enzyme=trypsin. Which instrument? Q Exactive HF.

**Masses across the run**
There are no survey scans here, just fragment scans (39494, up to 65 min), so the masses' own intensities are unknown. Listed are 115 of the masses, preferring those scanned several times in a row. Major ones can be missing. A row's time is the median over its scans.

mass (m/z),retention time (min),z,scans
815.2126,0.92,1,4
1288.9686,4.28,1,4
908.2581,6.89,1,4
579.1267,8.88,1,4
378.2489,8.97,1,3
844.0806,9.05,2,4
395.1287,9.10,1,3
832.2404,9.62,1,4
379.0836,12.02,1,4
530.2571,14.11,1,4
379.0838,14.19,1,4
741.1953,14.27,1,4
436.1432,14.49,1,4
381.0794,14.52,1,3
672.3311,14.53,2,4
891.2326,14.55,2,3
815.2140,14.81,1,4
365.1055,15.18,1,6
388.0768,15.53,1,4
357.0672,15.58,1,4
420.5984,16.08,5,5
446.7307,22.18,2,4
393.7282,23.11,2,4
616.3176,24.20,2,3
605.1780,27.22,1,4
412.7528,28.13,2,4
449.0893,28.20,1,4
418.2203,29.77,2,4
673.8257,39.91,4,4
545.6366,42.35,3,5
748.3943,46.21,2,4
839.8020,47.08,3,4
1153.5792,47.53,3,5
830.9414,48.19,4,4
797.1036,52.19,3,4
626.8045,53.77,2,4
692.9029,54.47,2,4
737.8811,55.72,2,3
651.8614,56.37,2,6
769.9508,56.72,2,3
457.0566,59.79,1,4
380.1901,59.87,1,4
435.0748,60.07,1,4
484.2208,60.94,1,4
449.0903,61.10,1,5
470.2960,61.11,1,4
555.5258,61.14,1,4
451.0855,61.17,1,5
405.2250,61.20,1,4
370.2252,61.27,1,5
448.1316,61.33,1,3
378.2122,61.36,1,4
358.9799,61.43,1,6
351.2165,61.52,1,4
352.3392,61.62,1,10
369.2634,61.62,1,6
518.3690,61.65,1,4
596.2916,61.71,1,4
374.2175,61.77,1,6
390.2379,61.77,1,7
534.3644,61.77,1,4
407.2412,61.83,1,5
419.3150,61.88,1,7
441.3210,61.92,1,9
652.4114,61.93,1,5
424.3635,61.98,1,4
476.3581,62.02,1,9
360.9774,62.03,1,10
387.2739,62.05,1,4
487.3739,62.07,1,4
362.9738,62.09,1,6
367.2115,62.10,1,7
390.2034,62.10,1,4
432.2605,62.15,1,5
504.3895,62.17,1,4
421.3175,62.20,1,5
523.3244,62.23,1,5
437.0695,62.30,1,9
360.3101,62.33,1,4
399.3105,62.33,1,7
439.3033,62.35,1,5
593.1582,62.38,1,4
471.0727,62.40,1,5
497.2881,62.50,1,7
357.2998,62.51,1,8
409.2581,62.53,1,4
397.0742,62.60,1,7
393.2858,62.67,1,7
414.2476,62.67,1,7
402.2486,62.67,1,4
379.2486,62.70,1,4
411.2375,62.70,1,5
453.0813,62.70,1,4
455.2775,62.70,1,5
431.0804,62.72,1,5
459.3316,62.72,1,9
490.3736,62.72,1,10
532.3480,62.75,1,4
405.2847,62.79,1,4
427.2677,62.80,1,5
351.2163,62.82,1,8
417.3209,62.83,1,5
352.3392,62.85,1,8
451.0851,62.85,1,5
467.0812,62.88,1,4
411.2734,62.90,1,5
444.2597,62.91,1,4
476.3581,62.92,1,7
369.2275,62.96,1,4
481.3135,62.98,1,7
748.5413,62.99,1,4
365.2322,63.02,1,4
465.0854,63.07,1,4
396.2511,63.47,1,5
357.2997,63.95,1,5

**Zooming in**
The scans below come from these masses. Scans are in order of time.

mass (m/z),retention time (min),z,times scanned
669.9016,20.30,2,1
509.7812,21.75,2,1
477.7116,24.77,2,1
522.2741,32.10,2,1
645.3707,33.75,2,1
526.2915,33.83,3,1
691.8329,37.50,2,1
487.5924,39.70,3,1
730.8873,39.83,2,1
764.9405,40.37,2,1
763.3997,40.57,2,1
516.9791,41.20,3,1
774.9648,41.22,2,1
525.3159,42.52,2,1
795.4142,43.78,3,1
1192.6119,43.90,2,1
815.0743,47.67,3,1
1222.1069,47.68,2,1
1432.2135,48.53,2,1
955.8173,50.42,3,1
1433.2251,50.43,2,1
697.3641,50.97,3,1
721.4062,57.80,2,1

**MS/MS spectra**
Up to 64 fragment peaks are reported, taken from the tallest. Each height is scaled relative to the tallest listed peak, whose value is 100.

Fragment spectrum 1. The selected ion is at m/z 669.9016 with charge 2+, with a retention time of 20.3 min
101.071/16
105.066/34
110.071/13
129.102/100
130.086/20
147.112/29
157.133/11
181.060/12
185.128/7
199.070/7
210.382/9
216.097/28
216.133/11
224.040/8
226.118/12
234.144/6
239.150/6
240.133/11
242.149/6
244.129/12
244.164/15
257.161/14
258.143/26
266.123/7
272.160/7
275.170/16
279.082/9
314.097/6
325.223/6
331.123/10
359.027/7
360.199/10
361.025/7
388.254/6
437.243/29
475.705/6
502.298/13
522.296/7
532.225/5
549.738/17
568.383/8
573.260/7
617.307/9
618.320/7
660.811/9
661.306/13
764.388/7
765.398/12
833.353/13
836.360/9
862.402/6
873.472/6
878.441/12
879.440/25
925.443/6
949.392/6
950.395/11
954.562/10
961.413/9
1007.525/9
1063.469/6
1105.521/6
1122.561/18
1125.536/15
Sequence: ALSIEEKPVKPK (prob. 85%)
What each peak is:
ion	m/z
y1-H2O	129.102
y1	147.112
y1-NH3	130.086
y2	244.164
a2	157.133
y8	954.562
y5	568.383
b3	272.160
b2	185.128
Probably mixed in: SQDKNFDNLQK, charge 2, m/z 668.83; its peaks: b2 216.097, y2 275.170, b3 331.123, y3 388.254, y4 502.298, b5 573.260, y6 764.388, b8 949.392

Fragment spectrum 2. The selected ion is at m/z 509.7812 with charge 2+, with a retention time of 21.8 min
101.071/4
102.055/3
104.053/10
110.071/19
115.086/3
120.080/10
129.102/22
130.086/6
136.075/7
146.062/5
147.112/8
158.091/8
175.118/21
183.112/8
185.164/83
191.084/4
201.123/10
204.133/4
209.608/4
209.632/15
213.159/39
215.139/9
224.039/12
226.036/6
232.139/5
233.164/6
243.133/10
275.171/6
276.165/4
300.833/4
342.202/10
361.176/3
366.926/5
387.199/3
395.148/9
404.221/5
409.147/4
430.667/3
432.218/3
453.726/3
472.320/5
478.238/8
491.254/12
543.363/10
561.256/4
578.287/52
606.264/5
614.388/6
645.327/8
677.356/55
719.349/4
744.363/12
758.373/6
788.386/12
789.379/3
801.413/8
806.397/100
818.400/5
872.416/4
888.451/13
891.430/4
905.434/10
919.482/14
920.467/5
Sequence: VLEVSSQTR (prob. 99%)
What each peak is:
ion	m/z
y7	806.397
a2	185.164
y6	677.356
y5	578.287
b2	213.159
y1	175.118
y8	919.482
y7-H2O	788.386
y4	491.254
internal LE	243.133
b3	342.202
internal LE-CO	215.139
y1-NH3	158.091
y3	404.221
immonium Q	101.071
y2	276.165
y5-NH3	561.256
immonium E	102.055
y3-NH3	387.199
Probably mixed in: LFDRPDAGK, charge 2, m/z 509.77; its peaks: y1 147.112, y2 204.133, y3 275.171, b6 744.363, y7 758.373, b8 872.416

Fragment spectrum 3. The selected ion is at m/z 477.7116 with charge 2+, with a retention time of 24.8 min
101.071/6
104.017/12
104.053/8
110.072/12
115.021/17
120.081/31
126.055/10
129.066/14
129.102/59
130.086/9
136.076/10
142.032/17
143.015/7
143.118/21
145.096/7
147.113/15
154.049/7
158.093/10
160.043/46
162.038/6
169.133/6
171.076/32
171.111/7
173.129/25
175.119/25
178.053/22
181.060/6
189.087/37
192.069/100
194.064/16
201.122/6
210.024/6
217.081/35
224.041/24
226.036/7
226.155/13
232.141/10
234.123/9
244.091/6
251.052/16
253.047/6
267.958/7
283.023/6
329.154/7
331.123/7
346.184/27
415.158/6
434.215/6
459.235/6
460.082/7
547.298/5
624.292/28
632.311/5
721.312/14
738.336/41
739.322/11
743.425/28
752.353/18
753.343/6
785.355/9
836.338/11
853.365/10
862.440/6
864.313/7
Sequence: TDNFMNGR (prob. 90%)
What each peak is:
ion	m/z
y6	738.336
a2	189.087
b2	217.081
immonium F	120.081
y5	624.292
y3	346.184
y1	175.119
y6-NH3	721.312
y7-NH3	836.338
y1-NH3	158.093
y2	232.141
y7	853.365
immonium M	104.053
b3	331.123
y3-NH3	329.154

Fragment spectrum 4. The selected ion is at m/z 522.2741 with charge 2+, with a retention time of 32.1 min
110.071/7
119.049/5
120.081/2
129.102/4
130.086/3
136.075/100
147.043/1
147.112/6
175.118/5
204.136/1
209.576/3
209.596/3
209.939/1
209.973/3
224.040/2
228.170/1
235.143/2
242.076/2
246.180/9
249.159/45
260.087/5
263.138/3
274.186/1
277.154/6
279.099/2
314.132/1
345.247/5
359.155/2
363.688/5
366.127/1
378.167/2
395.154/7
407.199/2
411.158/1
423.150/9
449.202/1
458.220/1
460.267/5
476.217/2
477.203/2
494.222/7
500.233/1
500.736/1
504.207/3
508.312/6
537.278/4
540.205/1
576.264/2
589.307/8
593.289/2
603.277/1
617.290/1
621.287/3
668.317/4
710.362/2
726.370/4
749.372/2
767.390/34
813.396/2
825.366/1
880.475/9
Sequence: YLGSDYVVK (prob. 99%)
What each peak is:
ion	m/z
immonium Y	136.075
a2	249.159
y7	767.390
y2	246.180
internal GSDY	423.150
y8	880.475
y4	508.312
y1	147.112
b2	277.154
y3	345.247
internal GSD	260.087
y1-H2O	129.102
y1-NH3	130.086
internal YV	263.138
internal YV-CO	235.143
y6	710.362
internal DYV	378.167
internal GSD-H2O	242.076
y7-H2O	749.372
internal DY	279.099
internal SDY	366.127
y2-H2O	228.170

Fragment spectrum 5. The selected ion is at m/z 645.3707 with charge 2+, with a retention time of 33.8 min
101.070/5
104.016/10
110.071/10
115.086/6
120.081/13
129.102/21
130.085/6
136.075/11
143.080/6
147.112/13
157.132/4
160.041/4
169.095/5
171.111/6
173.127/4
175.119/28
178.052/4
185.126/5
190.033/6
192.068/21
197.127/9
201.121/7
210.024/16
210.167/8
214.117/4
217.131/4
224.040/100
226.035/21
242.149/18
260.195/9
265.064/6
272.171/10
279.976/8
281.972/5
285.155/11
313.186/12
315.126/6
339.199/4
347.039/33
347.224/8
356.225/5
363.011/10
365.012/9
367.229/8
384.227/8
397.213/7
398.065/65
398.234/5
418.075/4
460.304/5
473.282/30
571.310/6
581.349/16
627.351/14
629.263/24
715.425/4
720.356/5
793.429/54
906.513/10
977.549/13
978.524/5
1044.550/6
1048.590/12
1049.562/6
Sequence: AAVAALPDLHGVR (prob. 99%)
What each peak is:
ion	m/z
y7	793.429
y1	175.119
b3	242.149
y5	581.349
y9	977.549
b4	313.186
y10	1048.590
immonium H	110.071
y8	906.513
b5	384.227
a2	115.086
b2	143.080
a5	356.225

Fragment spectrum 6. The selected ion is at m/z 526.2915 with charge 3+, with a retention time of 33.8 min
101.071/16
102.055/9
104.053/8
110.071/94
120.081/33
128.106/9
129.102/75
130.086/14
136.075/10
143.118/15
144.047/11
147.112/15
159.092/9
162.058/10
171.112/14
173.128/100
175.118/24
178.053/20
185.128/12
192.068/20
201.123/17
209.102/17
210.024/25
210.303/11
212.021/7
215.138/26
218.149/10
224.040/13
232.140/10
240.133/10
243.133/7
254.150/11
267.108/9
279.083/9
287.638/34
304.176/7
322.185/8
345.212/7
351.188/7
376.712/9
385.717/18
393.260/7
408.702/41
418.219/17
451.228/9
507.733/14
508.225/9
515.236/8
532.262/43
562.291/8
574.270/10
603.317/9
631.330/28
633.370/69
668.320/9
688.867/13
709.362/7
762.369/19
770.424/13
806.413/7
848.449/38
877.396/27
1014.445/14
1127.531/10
Sequence: TVGITEKPSADFLAK (prob. 90%)
What each peak is:
ion	m/z
a2	173.128
y1-H2O	129.102
y8	848.449
immonium F	120.081
b2	201.123
y1	147.112
y1-NH3	130.086
y13++	688.867
b3-H2O	240.133
y2	218.149
immonium E	102.055
Probably mixed in: LEHALHDMVNWGR, charge 3, m/z 526.59; its peaks: y1 175.118, y2 232.140, b2 243.133, y3 418.219, b4 451.228, y4 532.262, y5 631.330, y6 762.369, y7 877.396, y8 1014.445, y9 1127.531

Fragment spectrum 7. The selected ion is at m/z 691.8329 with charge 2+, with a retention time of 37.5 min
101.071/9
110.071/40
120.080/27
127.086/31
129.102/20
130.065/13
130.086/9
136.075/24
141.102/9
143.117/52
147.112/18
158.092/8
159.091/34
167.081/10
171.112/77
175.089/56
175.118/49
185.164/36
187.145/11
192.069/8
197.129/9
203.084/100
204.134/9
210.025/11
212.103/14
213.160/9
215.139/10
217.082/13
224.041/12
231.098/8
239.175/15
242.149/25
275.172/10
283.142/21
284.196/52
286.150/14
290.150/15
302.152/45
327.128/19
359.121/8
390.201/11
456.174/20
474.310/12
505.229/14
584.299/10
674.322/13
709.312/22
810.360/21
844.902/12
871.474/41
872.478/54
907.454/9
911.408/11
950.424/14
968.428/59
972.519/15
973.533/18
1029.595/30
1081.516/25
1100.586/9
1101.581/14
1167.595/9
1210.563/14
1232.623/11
Sequence: AMVIGTTGFDDAGK (prob. 99%)
What each peak is:
ion	m/z
b2	203.084
y10	968.428
a2	175.089
b3	302.152
immonium F	120.080
y11	1081.516
y7	709.312
y8	810.360
y1-H2O	129.102
y1	147.112
y5	505.229
y10-H2O	950.424
y9	911.408
y4	390.201
y3	275.172
y1-NH3	130.086
y2	204.134
internal DDAG	359.121
Probably mixed in: AVIVPNDEMQTPHYSVLR, charge 3, m/z 690.35; its peaks: b2 171.112, y1 175.118, b3 284.196, y7 871.474, y8 972.519, y9 1100.586

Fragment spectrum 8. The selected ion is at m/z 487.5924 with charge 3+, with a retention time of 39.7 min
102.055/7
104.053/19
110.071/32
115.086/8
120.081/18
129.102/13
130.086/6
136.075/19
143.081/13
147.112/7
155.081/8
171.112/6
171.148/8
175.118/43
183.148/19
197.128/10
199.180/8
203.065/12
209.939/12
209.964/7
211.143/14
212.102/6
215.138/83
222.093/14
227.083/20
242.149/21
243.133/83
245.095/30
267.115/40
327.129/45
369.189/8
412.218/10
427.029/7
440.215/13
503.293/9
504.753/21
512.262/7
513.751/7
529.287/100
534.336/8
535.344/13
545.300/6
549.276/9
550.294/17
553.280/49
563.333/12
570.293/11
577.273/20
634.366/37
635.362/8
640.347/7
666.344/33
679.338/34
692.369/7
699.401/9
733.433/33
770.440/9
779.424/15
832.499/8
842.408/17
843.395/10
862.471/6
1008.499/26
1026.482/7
Sequence: IELPGGDIHPAWR (prob. 99%)
What each peak is:
ion	m/z
y4	529.287
b2	243.133
a2	215.138
y10++	553.280
internal PGGD	327.129
y1	175.118
y5	666.344
immonium H	110.071
y9	1008.499
y9++	504.753
internal PGGDIH	577.273
internal LP-CO	183.148
y6	779.424
internal LP	211.143
internal PGGDI	440.215
y10+++	369.189
internal PG	155.081
y4-NH3	512.262
immonium E	102.055
internal PGG	212.102

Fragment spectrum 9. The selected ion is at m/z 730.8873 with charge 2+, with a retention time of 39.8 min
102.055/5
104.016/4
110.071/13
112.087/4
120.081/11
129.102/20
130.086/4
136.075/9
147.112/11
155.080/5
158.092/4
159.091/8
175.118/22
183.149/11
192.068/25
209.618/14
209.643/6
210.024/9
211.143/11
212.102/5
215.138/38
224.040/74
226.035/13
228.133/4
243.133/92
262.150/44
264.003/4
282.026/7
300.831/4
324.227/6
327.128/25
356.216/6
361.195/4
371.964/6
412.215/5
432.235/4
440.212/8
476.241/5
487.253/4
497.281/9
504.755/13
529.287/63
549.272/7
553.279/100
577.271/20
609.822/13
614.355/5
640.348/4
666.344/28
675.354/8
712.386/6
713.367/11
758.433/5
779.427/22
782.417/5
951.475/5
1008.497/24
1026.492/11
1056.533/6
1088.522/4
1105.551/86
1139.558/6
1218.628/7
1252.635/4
The same neutral mass as scan 8, at another charge and at about the same time. Recurring here: that scan's b2, y1, y4, y5, y6, y9, y9++ and y10++.
Sequence: IELPGGDIHPAWR (prob. 99%)
What each peak is:
ion	m/z
y10++	553.279
b2	243.133
y10	1105.551
y4	529.287
a2	215.138
y5	666.344
internal PGGD	327.128
y9	1008.497
y6	779.427
y1	175.118
internal PGGDIH	577.271
y9++	504.755
y11++	609.822
immonium H	110.071
internal LP-CO	183.149
internal LP	211.143
internal PGGDI	440.212
immonium W	159.091
y11	1218.628
b3	356.216
immonium E	102.055
y8	951.475
y8++	476.241
internal PG	155.080
internal PGG	212.102
y10-NH3	1088.522
y1-NH3	158.092
y2	361.195
immonium R-NH3	112.087
y3	432.235

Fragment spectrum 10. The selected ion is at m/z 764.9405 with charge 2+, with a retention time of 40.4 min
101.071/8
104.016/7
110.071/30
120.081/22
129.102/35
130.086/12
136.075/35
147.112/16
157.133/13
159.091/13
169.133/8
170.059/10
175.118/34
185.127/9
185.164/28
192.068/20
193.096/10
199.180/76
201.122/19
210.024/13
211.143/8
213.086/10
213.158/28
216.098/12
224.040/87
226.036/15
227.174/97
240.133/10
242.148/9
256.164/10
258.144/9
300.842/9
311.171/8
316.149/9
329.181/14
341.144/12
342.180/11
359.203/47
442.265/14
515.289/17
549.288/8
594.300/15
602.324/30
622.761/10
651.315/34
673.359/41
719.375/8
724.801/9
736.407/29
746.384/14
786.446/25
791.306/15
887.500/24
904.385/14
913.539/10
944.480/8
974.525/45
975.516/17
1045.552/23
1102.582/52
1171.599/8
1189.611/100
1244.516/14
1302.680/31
Sequence: LLLSAGSNVNALTQK (prob. 80%) or LLLSGASNVNALTQK (prob. 5%)
Two adjacent residues could be the other way round.
What each peak is (top candidate):
ion	m/z
y12	1189.611
b2	227.174
a2	199.180
y11	1102.582
y9	974.525
y1-H2O	129.102
y8	887.500
y1	147.112
internal LSAG	329.181
y1-NH3	130.086
internal SAG	216.098
y2-NH3	258.144
immonium Q	101.071
y12-H2O	1171.599

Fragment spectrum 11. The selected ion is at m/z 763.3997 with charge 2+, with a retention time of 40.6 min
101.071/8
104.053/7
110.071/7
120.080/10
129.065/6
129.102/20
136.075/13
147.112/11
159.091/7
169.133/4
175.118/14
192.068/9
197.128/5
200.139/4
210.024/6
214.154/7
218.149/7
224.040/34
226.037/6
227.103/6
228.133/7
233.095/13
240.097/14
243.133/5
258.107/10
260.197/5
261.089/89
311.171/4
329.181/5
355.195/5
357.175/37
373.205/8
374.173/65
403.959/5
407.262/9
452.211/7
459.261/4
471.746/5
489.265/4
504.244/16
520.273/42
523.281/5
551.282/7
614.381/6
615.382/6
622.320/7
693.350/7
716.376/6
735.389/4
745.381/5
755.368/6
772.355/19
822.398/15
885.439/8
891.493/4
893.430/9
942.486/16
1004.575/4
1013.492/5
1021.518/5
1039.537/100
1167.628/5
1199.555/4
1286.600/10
Sequence: MELLPPEQVAAEAK (prob. 99%)
What each peak is:
ion	m/z
y10	1039.537
b2	261.089
b3	374.173
y10++	520.273
internal EQV	357.175
y1-H2O	129.102
y9	942.486
internal EQ-H2O	240.097
a2	233.095
y1	147.112
internal EQ	258.107
immonium Q	101.071
internal PPEQVA	622.320
internal PPEQ	452.211
immonium M	104.053
internal QV	228.133
internal PPEQV	551.282
y2	218.149
internal PE	227.103
internal EL	243.133
y9++	471.746
y3-H2O	329.181
y10-H2O	1021.518
y5	489.265
y2-H2O	200.139

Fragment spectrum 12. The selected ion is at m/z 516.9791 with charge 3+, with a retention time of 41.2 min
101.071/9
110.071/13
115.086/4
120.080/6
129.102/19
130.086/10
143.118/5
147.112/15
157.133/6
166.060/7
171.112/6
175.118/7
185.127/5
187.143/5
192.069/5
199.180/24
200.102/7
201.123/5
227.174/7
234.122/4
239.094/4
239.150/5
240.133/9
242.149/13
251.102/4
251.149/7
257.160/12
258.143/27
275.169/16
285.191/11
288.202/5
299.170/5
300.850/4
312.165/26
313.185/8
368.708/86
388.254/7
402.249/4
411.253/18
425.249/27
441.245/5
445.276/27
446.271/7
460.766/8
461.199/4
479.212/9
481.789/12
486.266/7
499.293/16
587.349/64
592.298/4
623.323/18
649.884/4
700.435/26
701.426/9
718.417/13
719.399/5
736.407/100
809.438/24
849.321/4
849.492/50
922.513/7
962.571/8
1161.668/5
Sequence: IHRLTDILAAGLQK (prob. 99%)
What each peak is:
ion	m/z
b6	736.407
b6++	368.708
y6	587.349
b7	849.492
b7++	425.249
y4	445.276
y2-NH3	258.143
y7	700.435
internal IL-CO	199.180
y1-H2O	129.102
y2	275.169
y1	147.112
immonium H	110.071
internal LQ	242.149
y13++	718.417
y2-H2O	257.160
b8++	481.789
y1-NH3	130.086
immonium Q	101.071
b8	962.571
internal LAAG	313.185
internal IL	227.174
internal RLTD	486.266
b2	251.149
y3	388.254
internal AAG	200.102
internal GL	171.112
internal LA-CO	157.133
internal GL-CO	143.118
internal LA	185.127
b11	1161.668
internal GLQ	299.170
y12++	649.884

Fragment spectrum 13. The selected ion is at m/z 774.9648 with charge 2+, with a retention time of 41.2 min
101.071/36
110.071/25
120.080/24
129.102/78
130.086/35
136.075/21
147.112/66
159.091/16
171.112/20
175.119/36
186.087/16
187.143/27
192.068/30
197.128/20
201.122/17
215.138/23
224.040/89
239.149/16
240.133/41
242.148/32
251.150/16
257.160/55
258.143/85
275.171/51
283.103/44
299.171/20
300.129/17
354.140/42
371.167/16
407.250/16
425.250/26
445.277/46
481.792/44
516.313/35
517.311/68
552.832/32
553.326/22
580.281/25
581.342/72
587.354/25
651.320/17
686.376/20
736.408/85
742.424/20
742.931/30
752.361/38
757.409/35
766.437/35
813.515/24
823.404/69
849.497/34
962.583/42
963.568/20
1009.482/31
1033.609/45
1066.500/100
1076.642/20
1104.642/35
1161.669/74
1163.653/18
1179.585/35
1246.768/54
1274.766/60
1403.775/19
Same neutral mass as scan 12, in a different charge state and at about the same time. Shared peaks include that scan's b7++, b8, b8++, b11, y1, y2, y4 and y6.
Sequence: IHRLTDILAAGLQK (prob. 99%)
What each peak is:
ion	m/z
y2-NH3	258.143
b6	736.408
y1-H2O	129.102
b11	1161.669
b11++	581.342
b9++	517.311
y1	147.112
b12	1274.766
y2-H2O	257.160
a12	1246.768
y2	275.171
y4	445.277
b9	1033.609
b8++	481.792
b8	962.583
immonium Q	101.071
y1-NH3	130.086
b10	1104.642
y5	516.313
p-NH3++	766.437
b7	849.497
b10++	552.832
internal LQ	242.148
internal LT-CO	187.143
b7++	425.250
y6	587.354
immonium H	110.071
y8	813.515
internal LT	215.138
internal LT-H2O	197.128
internal GL	171.112
internal GLQ	299.171
b3	407.250
b2	251.150
Probably mixed in: QGNALGWATAGGSGFR, charge 2, m/z 775.38; its peaks: y1 175.119, b2 186.087, b3 300.129, b4 371.167, y6 580.281, y7 651.320, y9 823.404, y10 1009.482, y11 1066.500, y12 1179.585

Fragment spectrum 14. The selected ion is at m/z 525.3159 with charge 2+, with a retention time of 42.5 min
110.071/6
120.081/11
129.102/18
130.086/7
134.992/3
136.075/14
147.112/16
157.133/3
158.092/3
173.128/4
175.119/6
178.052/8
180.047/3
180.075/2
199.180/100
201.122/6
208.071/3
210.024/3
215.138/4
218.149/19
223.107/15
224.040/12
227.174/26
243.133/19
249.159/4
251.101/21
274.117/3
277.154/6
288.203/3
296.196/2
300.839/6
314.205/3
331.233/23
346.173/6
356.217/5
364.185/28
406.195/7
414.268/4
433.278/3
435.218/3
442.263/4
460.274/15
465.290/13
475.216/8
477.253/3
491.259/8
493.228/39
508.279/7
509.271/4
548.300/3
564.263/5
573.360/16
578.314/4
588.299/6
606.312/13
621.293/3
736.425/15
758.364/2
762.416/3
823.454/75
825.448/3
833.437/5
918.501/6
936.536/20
Sequence: ILSYIEIAK (prob. 65%) or ILSYLEIAK (prob. 30%)
Leucine and isoleucine cannot be told apart here.
What each peak is (top candidate):
ion	m/z
a2	199.180
y7	823.454
internal SYIE	493.228
internal LSY	364.185
b2	227.174
y3	331.233
internal SY	251.101
y8	936.536
y2	218.149
internal IE	243.133
y1-H2O	129.102
y1	147.112
y5	573.360
y4	460.274
y6	736.425
internal SY-CO	223.107
immonium Y	136.075
y1-NH3	130.086
internal YIE	406.195
y2-NH3	201.122
internal LSY-H2O	346.173
internal YI	277.154
internal IEI	356.217
y4-H2O	442.263
internal IE-CO	215.138
internal YI-CO	249.159
b3	314.205
b3-H2O	296.196

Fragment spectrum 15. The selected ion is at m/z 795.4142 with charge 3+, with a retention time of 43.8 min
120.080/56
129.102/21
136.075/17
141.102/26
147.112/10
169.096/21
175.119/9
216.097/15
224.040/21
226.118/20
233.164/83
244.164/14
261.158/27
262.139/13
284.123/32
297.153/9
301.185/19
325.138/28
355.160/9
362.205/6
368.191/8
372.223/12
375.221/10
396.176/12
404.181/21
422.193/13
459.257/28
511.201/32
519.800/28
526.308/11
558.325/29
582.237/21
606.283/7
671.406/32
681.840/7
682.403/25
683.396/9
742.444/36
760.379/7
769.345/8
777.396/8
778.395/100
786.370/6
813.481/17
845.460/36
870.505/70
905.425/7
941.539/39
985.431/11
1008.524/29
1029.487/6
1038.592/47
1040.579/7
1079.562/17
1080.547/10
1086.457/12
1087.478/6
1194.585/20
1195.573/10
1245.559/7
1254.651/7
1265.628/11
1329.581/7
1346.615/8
Sequence: FITNFDKYTDTPAGAALVSAGPK (prob. 90%)
What each peak is:
ion	m/z
a2	233.164
y10	870.505
immonium F	120.080
y12	1038.592
y11	941.539
y8	742.444
y7	671.406
y6	558.325
y5	459.257
y12++	519.800
b2	261.158
internal PA-CO	141.102
y1-H2O	129.102
internal PA	169.096
internal PAG	226.118
y3	301.185
y9	813.481
immonium Y	136.075
internal TN	216.097
y2	244.164
y4	372.223
y1	147.112
internal PAGA	297.153
b11	1346.615
internal PAGAA	368.191
b10	1245.559
b17-NH3++	905.425
b5-NH3	606.283
b11-NH3	1329.581
y14	1254.651
b14++	786.370
b3	362.205
b8	1029.487

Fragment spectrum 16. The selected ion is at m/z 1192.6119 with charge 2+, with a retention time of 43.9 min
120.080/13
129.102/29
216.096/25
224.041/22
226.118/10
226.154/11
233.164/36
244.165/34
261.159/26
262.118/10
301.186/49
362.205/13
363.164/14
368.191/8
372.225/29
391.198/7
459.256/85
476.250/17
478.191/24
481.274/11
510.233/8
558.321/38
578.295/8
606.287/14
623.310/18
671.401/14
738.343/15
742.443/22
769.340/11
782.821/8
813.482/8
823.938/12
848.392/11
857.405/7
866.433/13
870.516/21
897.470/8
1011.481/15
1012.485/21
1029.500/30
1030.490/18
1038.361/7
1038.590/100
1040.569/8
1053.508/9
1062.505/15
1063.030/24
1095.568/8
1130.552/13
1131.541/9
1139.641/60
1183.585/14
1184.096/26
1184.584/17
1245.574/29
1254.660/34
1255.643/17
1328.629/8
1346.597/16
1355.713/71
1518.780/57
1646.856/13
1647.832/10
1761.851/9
Same neutral mass as scan 15, in a different charge state and at about the same time. Recurring here: scan 15's y4, y5, y6, y7, y8, y9, y12 and y14.
Sequence: FITNFDKYTDTPAGAALVSAGPK (prob. 99%)
What each peak is:
ion	m/z
y12	1038.590
y5	459.256
y15	1355.713
y13	1139.641
y16	1518.780
y3	301.186
y6	558.321
a2	233.164
y14	1254.660
y2	244.165
b8	1029.500
b10	1245.574
y1-H2O	129.102
y4	372.225
p-NH3++	1184.096
b2	261.159
internal TN	216.096
internal TNFD	478.191
y8	742.443
b8-NH3	1012.485
b5	623.310
b4	476.250
b21-NH3++	1062.505
b6	738.343
b8-H2O	1011.481
b5-NH3	606.287
p-H2O++	1183.585
y7	671.401
internal TNF	363.164
b7	866.433
b3	362.205
immonium F	120.080
y17	1646.856
b9	1130.552
y17++	823.938
y2-H2O	226.154
b16-H2O++	848.392
internal PAGAAL	481.274
internal PAG	226.118
internal NF	262.118
y9	813.482
internal PAGAA	368.191
b11-H2O	1328.629
internal FDK	391.198
b16++	857.405

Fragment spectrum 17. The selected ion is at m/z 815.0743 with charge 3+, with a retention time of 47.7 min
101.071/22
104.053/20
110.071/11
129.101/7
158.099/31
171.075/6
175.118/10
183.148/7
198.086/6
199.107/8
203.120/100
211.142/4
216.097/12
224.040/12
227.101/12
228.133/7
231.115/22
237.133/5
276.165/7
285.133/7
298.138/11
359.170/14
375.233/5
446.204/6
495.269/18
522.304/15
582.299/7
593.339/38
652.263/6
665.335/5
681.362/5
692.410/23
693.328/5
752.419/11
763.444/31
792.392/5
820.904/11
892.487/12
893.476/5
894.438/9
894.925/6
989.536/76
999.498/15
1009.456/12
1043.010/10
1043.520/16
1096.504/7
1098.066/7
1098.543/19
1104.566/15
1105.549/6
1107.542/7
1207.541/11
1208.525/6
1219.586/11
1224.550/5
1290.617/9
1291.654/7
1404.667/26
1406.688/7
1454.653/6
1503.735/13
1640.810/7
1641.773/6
Sequence: MVQSPIFHVNADDPEAVAFVTR (prob. 99%)
What each peak is:
ion	m/z
a2	203.120
y9	989.536
y5	593.339
y7	763.444
y13	1404.667
y6	692.410
immonium Q	101.071
b2	231.115
immonium M	104.053
y20-NH3++	1098.543
y9++	495.269
y19++ isotope	1043.520
y4	522.304
y18++	999.498
y10	1104.566
b3	359.170
y14	1503.735
y8	892.487
internal QS	216.097
internal PE	227.101
y15++	820.904
immonium H	110.071
y11	1219.586
internal PEA	298.138
y19++	1043.010
y1	175.118
y12	1290.617
y16++	894.438
internal PE-CO	199.107
internal VQ	228.133
y20-H2O++	1098.066
y15	1640.810
y2	276.165
internal PI-CO	183.148
internal FH	285.133
internal QS-H2O	198.086
b4	446.204
b13	1454.653
y3	375.233
internal HV	237.133
internal PI	211.142

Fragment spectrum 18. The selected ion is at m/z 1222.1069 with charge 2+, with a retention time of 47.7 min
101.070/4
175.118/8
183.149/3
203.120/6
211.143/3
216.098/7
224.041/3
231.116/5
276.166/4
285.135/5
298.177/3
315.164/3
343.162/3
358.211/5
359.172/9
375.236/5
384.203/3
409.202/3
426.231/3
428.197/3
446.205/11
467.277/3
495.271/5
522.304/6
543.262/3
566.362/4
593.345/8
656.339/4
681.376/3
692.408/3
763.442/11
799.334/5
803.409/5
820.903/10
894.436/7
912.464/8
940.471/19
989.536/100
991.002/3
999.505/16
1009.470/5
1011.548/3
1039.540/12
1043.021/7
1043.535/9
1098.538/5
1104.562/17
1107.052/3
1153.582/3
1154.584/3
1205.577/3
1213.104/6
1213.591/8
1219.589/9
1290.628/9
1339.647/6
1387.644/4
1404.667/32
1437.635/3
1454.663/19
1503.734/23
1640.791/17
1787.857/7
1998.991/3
Same neutral mass as scan 17, in a different charge state and at about the same time. Recurring here: that scan's y12, y13, y14, y15, y15++, y16++, y18++ and y19++.
Sequence: MVQSPIFHVNADDPEAVAFVTR (prob. 99%)
What each peak is:
ion	m/z
y9	989.536
y13	1404.667
y14	1503.734
b8	940.471
b13	1454.663
y15	1640.791
y10	1104.562
y18++	999.505
b9	1039.540
y7	763.442
b4	446.205
y15++	820.903
y12	1290.628
b3	359.172
y11	1219.589
y5	593.345
p-NH3++	1213.591
y1	175.118
y16	1787.857
y16++	894.436
internal QS	216.098
y19++	1043.021
b12	1339.647
a2	203.120
p-H2O++	1213.104
y4	522.304
y20-NH3++	1098.538
y3	375.236
internal PIFH	495.271
b7	803.409
b2	231.116
internal FH	285.135
y3-NH3	358.211
y2	276.166
b6	656.339
immonium Q	101.070
y13-NH3	1387.644
internal FHV	384.203
internal PI	211.143
b10 isotope	1154.584
y6	692.408
a9	1011.548
y20++	1107.052
b5	543.262
internal PI-CO	183.149
b10	1153.582
b13-NH3	1437.635
y18-NH3++	991.002
internal SPI	298.177
internal VQS	315.164
b4-H2O	428.197
internal QSPI	426.231

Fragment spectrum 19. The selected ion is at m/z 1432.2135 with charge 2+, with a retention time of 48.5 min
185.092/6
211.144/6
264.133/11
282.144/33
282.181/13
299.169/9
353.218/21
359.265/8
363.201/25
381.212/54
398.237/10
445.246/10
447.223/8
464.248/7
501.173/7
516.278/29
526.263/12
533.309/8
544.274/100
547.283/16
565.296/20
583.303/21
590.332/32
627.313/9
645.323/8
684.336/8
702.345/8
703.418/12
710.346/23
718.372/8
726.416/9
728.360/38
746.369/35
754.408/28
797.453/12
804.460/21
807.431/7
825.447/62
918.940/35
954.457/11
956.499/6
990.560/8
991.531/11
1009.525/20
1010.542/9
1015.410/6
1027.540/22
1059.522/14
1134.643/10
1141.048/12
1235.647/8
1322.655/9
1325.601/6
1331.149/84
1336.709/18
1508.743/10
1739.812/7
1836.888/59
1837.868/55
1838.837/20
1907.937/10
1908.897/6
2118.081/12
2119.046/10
Sequence: TTPPSVYPLAPGC[+71.0371]GDTTGSSVTLGC[+71.0371]LVK (prob. 90%)
What each peak is:
ion	m/z
internal PPSVY	544.274
y26++	1331.149
y18	1836.888
internal PPSV	381.212
b7-H2O	728.360
y18++	918.940
b7	746.369
b3-H2O	282.144
y5	590.332
y4-NH3	516.278
b10	1027.540
y7	804.460
b6	583.303
b6-H2O	565.296
b10-H2O	1009.525
y13	1336.709
y21++	1059.522
internal PLA	282.181
y22++	1141.048
y21	2118.081
y6	703.418
y19++	954.457
y15	1508.743
y19	1907.937
y26-NH3++	1322.655
a7	718.372
y9	990.560
y4	533.309
y3	359.265
internal PSVY	447.223
y12	1235.647
internal PGC[+71.0371]GD	501.173
y17	1739.812
b9	956.499
internal PL	211.144
b2-H2O	185.092

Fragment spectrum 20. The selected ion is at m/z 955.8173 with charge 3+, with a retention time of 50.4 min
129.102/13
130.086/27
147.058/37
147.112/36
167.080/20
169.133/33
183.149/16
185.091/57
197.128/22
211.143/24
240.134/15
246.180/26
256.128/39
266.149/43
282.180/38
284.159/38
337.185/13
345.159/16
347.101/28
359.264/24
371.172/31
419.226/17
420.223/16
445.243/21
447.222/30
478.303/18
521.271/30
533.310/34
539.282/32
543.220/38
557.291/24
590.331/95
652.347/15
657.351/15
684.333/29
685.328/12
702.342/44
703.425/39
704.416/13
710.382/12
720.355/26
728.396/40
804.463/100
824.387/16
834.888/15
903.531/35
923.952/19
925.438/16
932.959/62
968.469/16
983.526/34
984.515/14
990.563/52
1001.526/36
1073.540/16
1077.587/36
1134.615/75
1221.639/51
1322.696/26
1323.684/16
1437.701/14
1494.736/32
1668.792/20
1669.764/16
Sequence: TTPPSVYPLAPGC[+71.0371]GDTTGSSVTLGC[+71.0371]LVK as its M+2 isotope (prob. 90%)
What each peak is:
ion	m/z
y7	804.463
y5	590.331
y11	1134.615
b2-H2O	185.091
y9	990.563
internal PSV-H2O	266.149
internal PSV	284.159
internal PLA	282.180
y1	147.112
y10	1077.587
y8	903.531
y4	533.310
internal PSVY	447.222
internal C[+71.0371]GD	347.101
y1-NH3	130.086
y2	246.180
y3	359.264
internal YPLA	445.243
internal LGC[+71.0371]	345.159
y1-H2O	129.102

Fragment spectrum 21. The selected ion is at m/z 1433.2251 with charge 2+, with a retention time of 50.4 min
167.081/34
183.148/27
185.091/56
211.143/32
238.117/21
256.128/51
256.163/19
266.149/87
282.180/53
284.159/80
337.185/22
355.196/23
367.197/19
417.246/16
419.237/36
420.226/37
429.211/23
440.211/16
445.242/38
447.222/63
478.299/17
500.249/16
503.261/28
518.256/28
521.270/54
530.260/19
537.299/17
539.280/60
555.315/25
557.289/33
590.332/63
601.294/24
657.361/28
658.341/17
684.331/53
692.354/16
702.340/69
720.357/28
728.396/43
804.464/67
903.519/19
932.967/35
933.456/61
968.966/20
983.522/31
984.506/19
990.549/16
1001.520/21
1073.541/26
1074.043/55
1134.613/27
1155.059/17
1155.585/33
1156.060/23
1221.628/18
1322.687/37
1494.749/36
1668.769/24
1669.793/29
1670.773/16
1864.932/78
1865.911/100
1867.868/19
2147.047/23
Sequence: TTPPSVYPLAPGC[+71.0371]GDTTGSSVTLGC[+71.0371]LVK as its M+2 isotope (prob. 60%)
What each peak is:
ion	m/z
y7	804.464
y5	590.332
b2-H2O	185.091
y11	1134.613
y8	903.519
y9	990.549

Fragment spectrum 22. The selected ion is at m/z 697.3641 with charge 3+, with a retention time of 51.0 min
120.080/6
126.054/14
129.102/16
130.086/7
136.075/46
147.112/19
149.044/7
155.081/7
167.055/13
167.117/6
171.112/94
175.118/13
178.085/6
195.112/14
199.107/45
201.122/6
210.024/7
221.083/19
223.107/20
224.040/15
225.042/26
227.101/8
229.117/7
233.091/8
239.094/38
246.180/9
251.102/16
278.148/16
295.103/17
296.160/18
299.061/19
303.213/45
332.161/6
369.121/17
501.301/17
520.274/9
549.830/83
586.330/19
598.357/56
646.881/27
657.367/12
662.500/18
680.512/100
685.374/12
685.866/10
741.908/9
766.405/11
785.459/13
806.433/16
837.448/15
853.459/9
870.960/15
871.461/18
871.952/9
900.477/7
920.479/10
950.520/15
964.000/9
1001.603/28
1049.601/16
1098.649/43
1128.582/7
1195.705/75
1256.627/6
Sequence: YSVEELIQDLDKAPADKR (prob. 75%)
What each peak is:
ion	m/z
immonium Y	136.075
y2	303.213
a2	223.107
y5	586.330
y15++ isotope	871.461
y14++	806.433
b2	251.102
y15++	870.960
y7	785.459
y1	175.118
y6	657.367
y12++	685.374
y16++	920.479
y17++	964.000
y13++	741.908
b2-H2O	233.091
y10	1128.582
y8	900.477
b3-H2O	332.161

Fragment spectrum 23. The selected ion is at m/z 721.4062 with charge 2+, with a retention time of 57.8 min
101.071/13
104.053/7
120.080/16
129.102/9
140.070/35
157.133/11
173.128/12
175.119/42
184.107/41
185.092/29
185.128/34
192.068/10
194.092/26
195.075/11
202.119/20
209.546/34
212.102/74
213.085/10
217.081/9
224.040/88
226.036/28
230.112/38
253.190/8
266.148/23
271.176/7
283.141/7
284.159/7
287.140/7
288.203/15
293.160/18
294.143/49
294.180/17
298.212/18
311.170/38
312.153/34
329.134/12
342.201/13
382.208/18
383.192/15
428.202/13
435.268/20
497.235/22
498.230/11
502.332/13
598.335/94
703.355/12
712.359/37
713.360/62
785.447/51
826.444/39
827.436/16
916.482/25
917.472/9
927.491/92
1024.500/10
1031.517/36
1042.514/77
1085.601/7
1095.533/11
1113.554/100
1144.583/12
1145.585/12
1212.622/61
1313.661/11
Sequence: IALLDMPADLLTR (prob. 90%)
What each peak is:
ion	m/z
y7	785.447
y1	175.119
y9	1031.517
b2	185.128
y8	916.482
b3	298.212
y4	502.332
y10 isotope	1145.585
y10	1144.583
a2	157.133
immonium M	104.053
Probably mixed in: QTVADTLDYFLR, charge 2, m/z 721.37; its peaks: b2 230.112, y2 288.203, y3 435.268, y4 598.335, y5 713.360, y6 826.444, y7 927.491, y8 1042.514, y9 1113.554, y10 1212.622, y11 1313.661

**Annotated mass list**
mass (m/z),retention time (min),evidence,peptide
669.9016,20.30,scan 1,ALSIEEKPVKPK
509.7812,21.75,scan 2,VLEVSSQTR
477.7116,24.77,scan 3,TDNFMNGR
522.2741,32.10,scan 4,YLGSDYVVK
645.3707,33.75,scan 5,AAVAALPDLHGVR
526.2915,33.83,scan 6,TVGITEKPSADFLAK
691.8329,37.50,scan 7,AMVIGTTGFDDAGK
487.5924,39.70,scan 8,IELPGGDIHPAWR
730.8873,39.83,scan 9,IELPGGDIHPAWR
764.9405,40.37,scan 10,LLLSAGSNVNALTQK (uncertain)
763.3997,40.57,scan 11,MELLPPEQVAAEAK
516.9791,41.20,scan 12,IHRLTDILAAGLQK
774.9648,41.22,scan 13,IHRLTDILAAGLQK
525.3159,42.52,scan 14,ILSYIEIAK (I or L uncertain)
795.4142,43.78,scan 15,FITNFDKYTDTPAGAALVSAGPK
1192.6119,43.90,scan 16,FITNFDKYTDTPAGAALVSAGPK
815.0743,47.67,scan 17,MVQSPIFHVNADDPEAVAFVTR
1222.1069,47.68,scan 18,MVQSPIFHVNADDPEAVAFVTR
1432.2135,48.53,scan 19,TTPPSVYPLAPGC[+71.0371]GDTTGSSVTLGC[+71.0371]LVK
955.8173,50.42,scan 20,TTPPSVYPLAPGC[+71.0371]GDTTGSSVTLGC[+71.0371]LVK as its M+2 isotope
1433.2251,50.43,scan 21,TTPPSVYPLAPGC[+71.0371]GDTTGSSVTLGC[+71.0371]LVK as its M+2 isotope (uncertain)
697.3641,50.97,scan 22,YSVEELIQDLDKAPADKR (uncertain)
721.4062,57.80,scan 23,IALLDMPADLLTR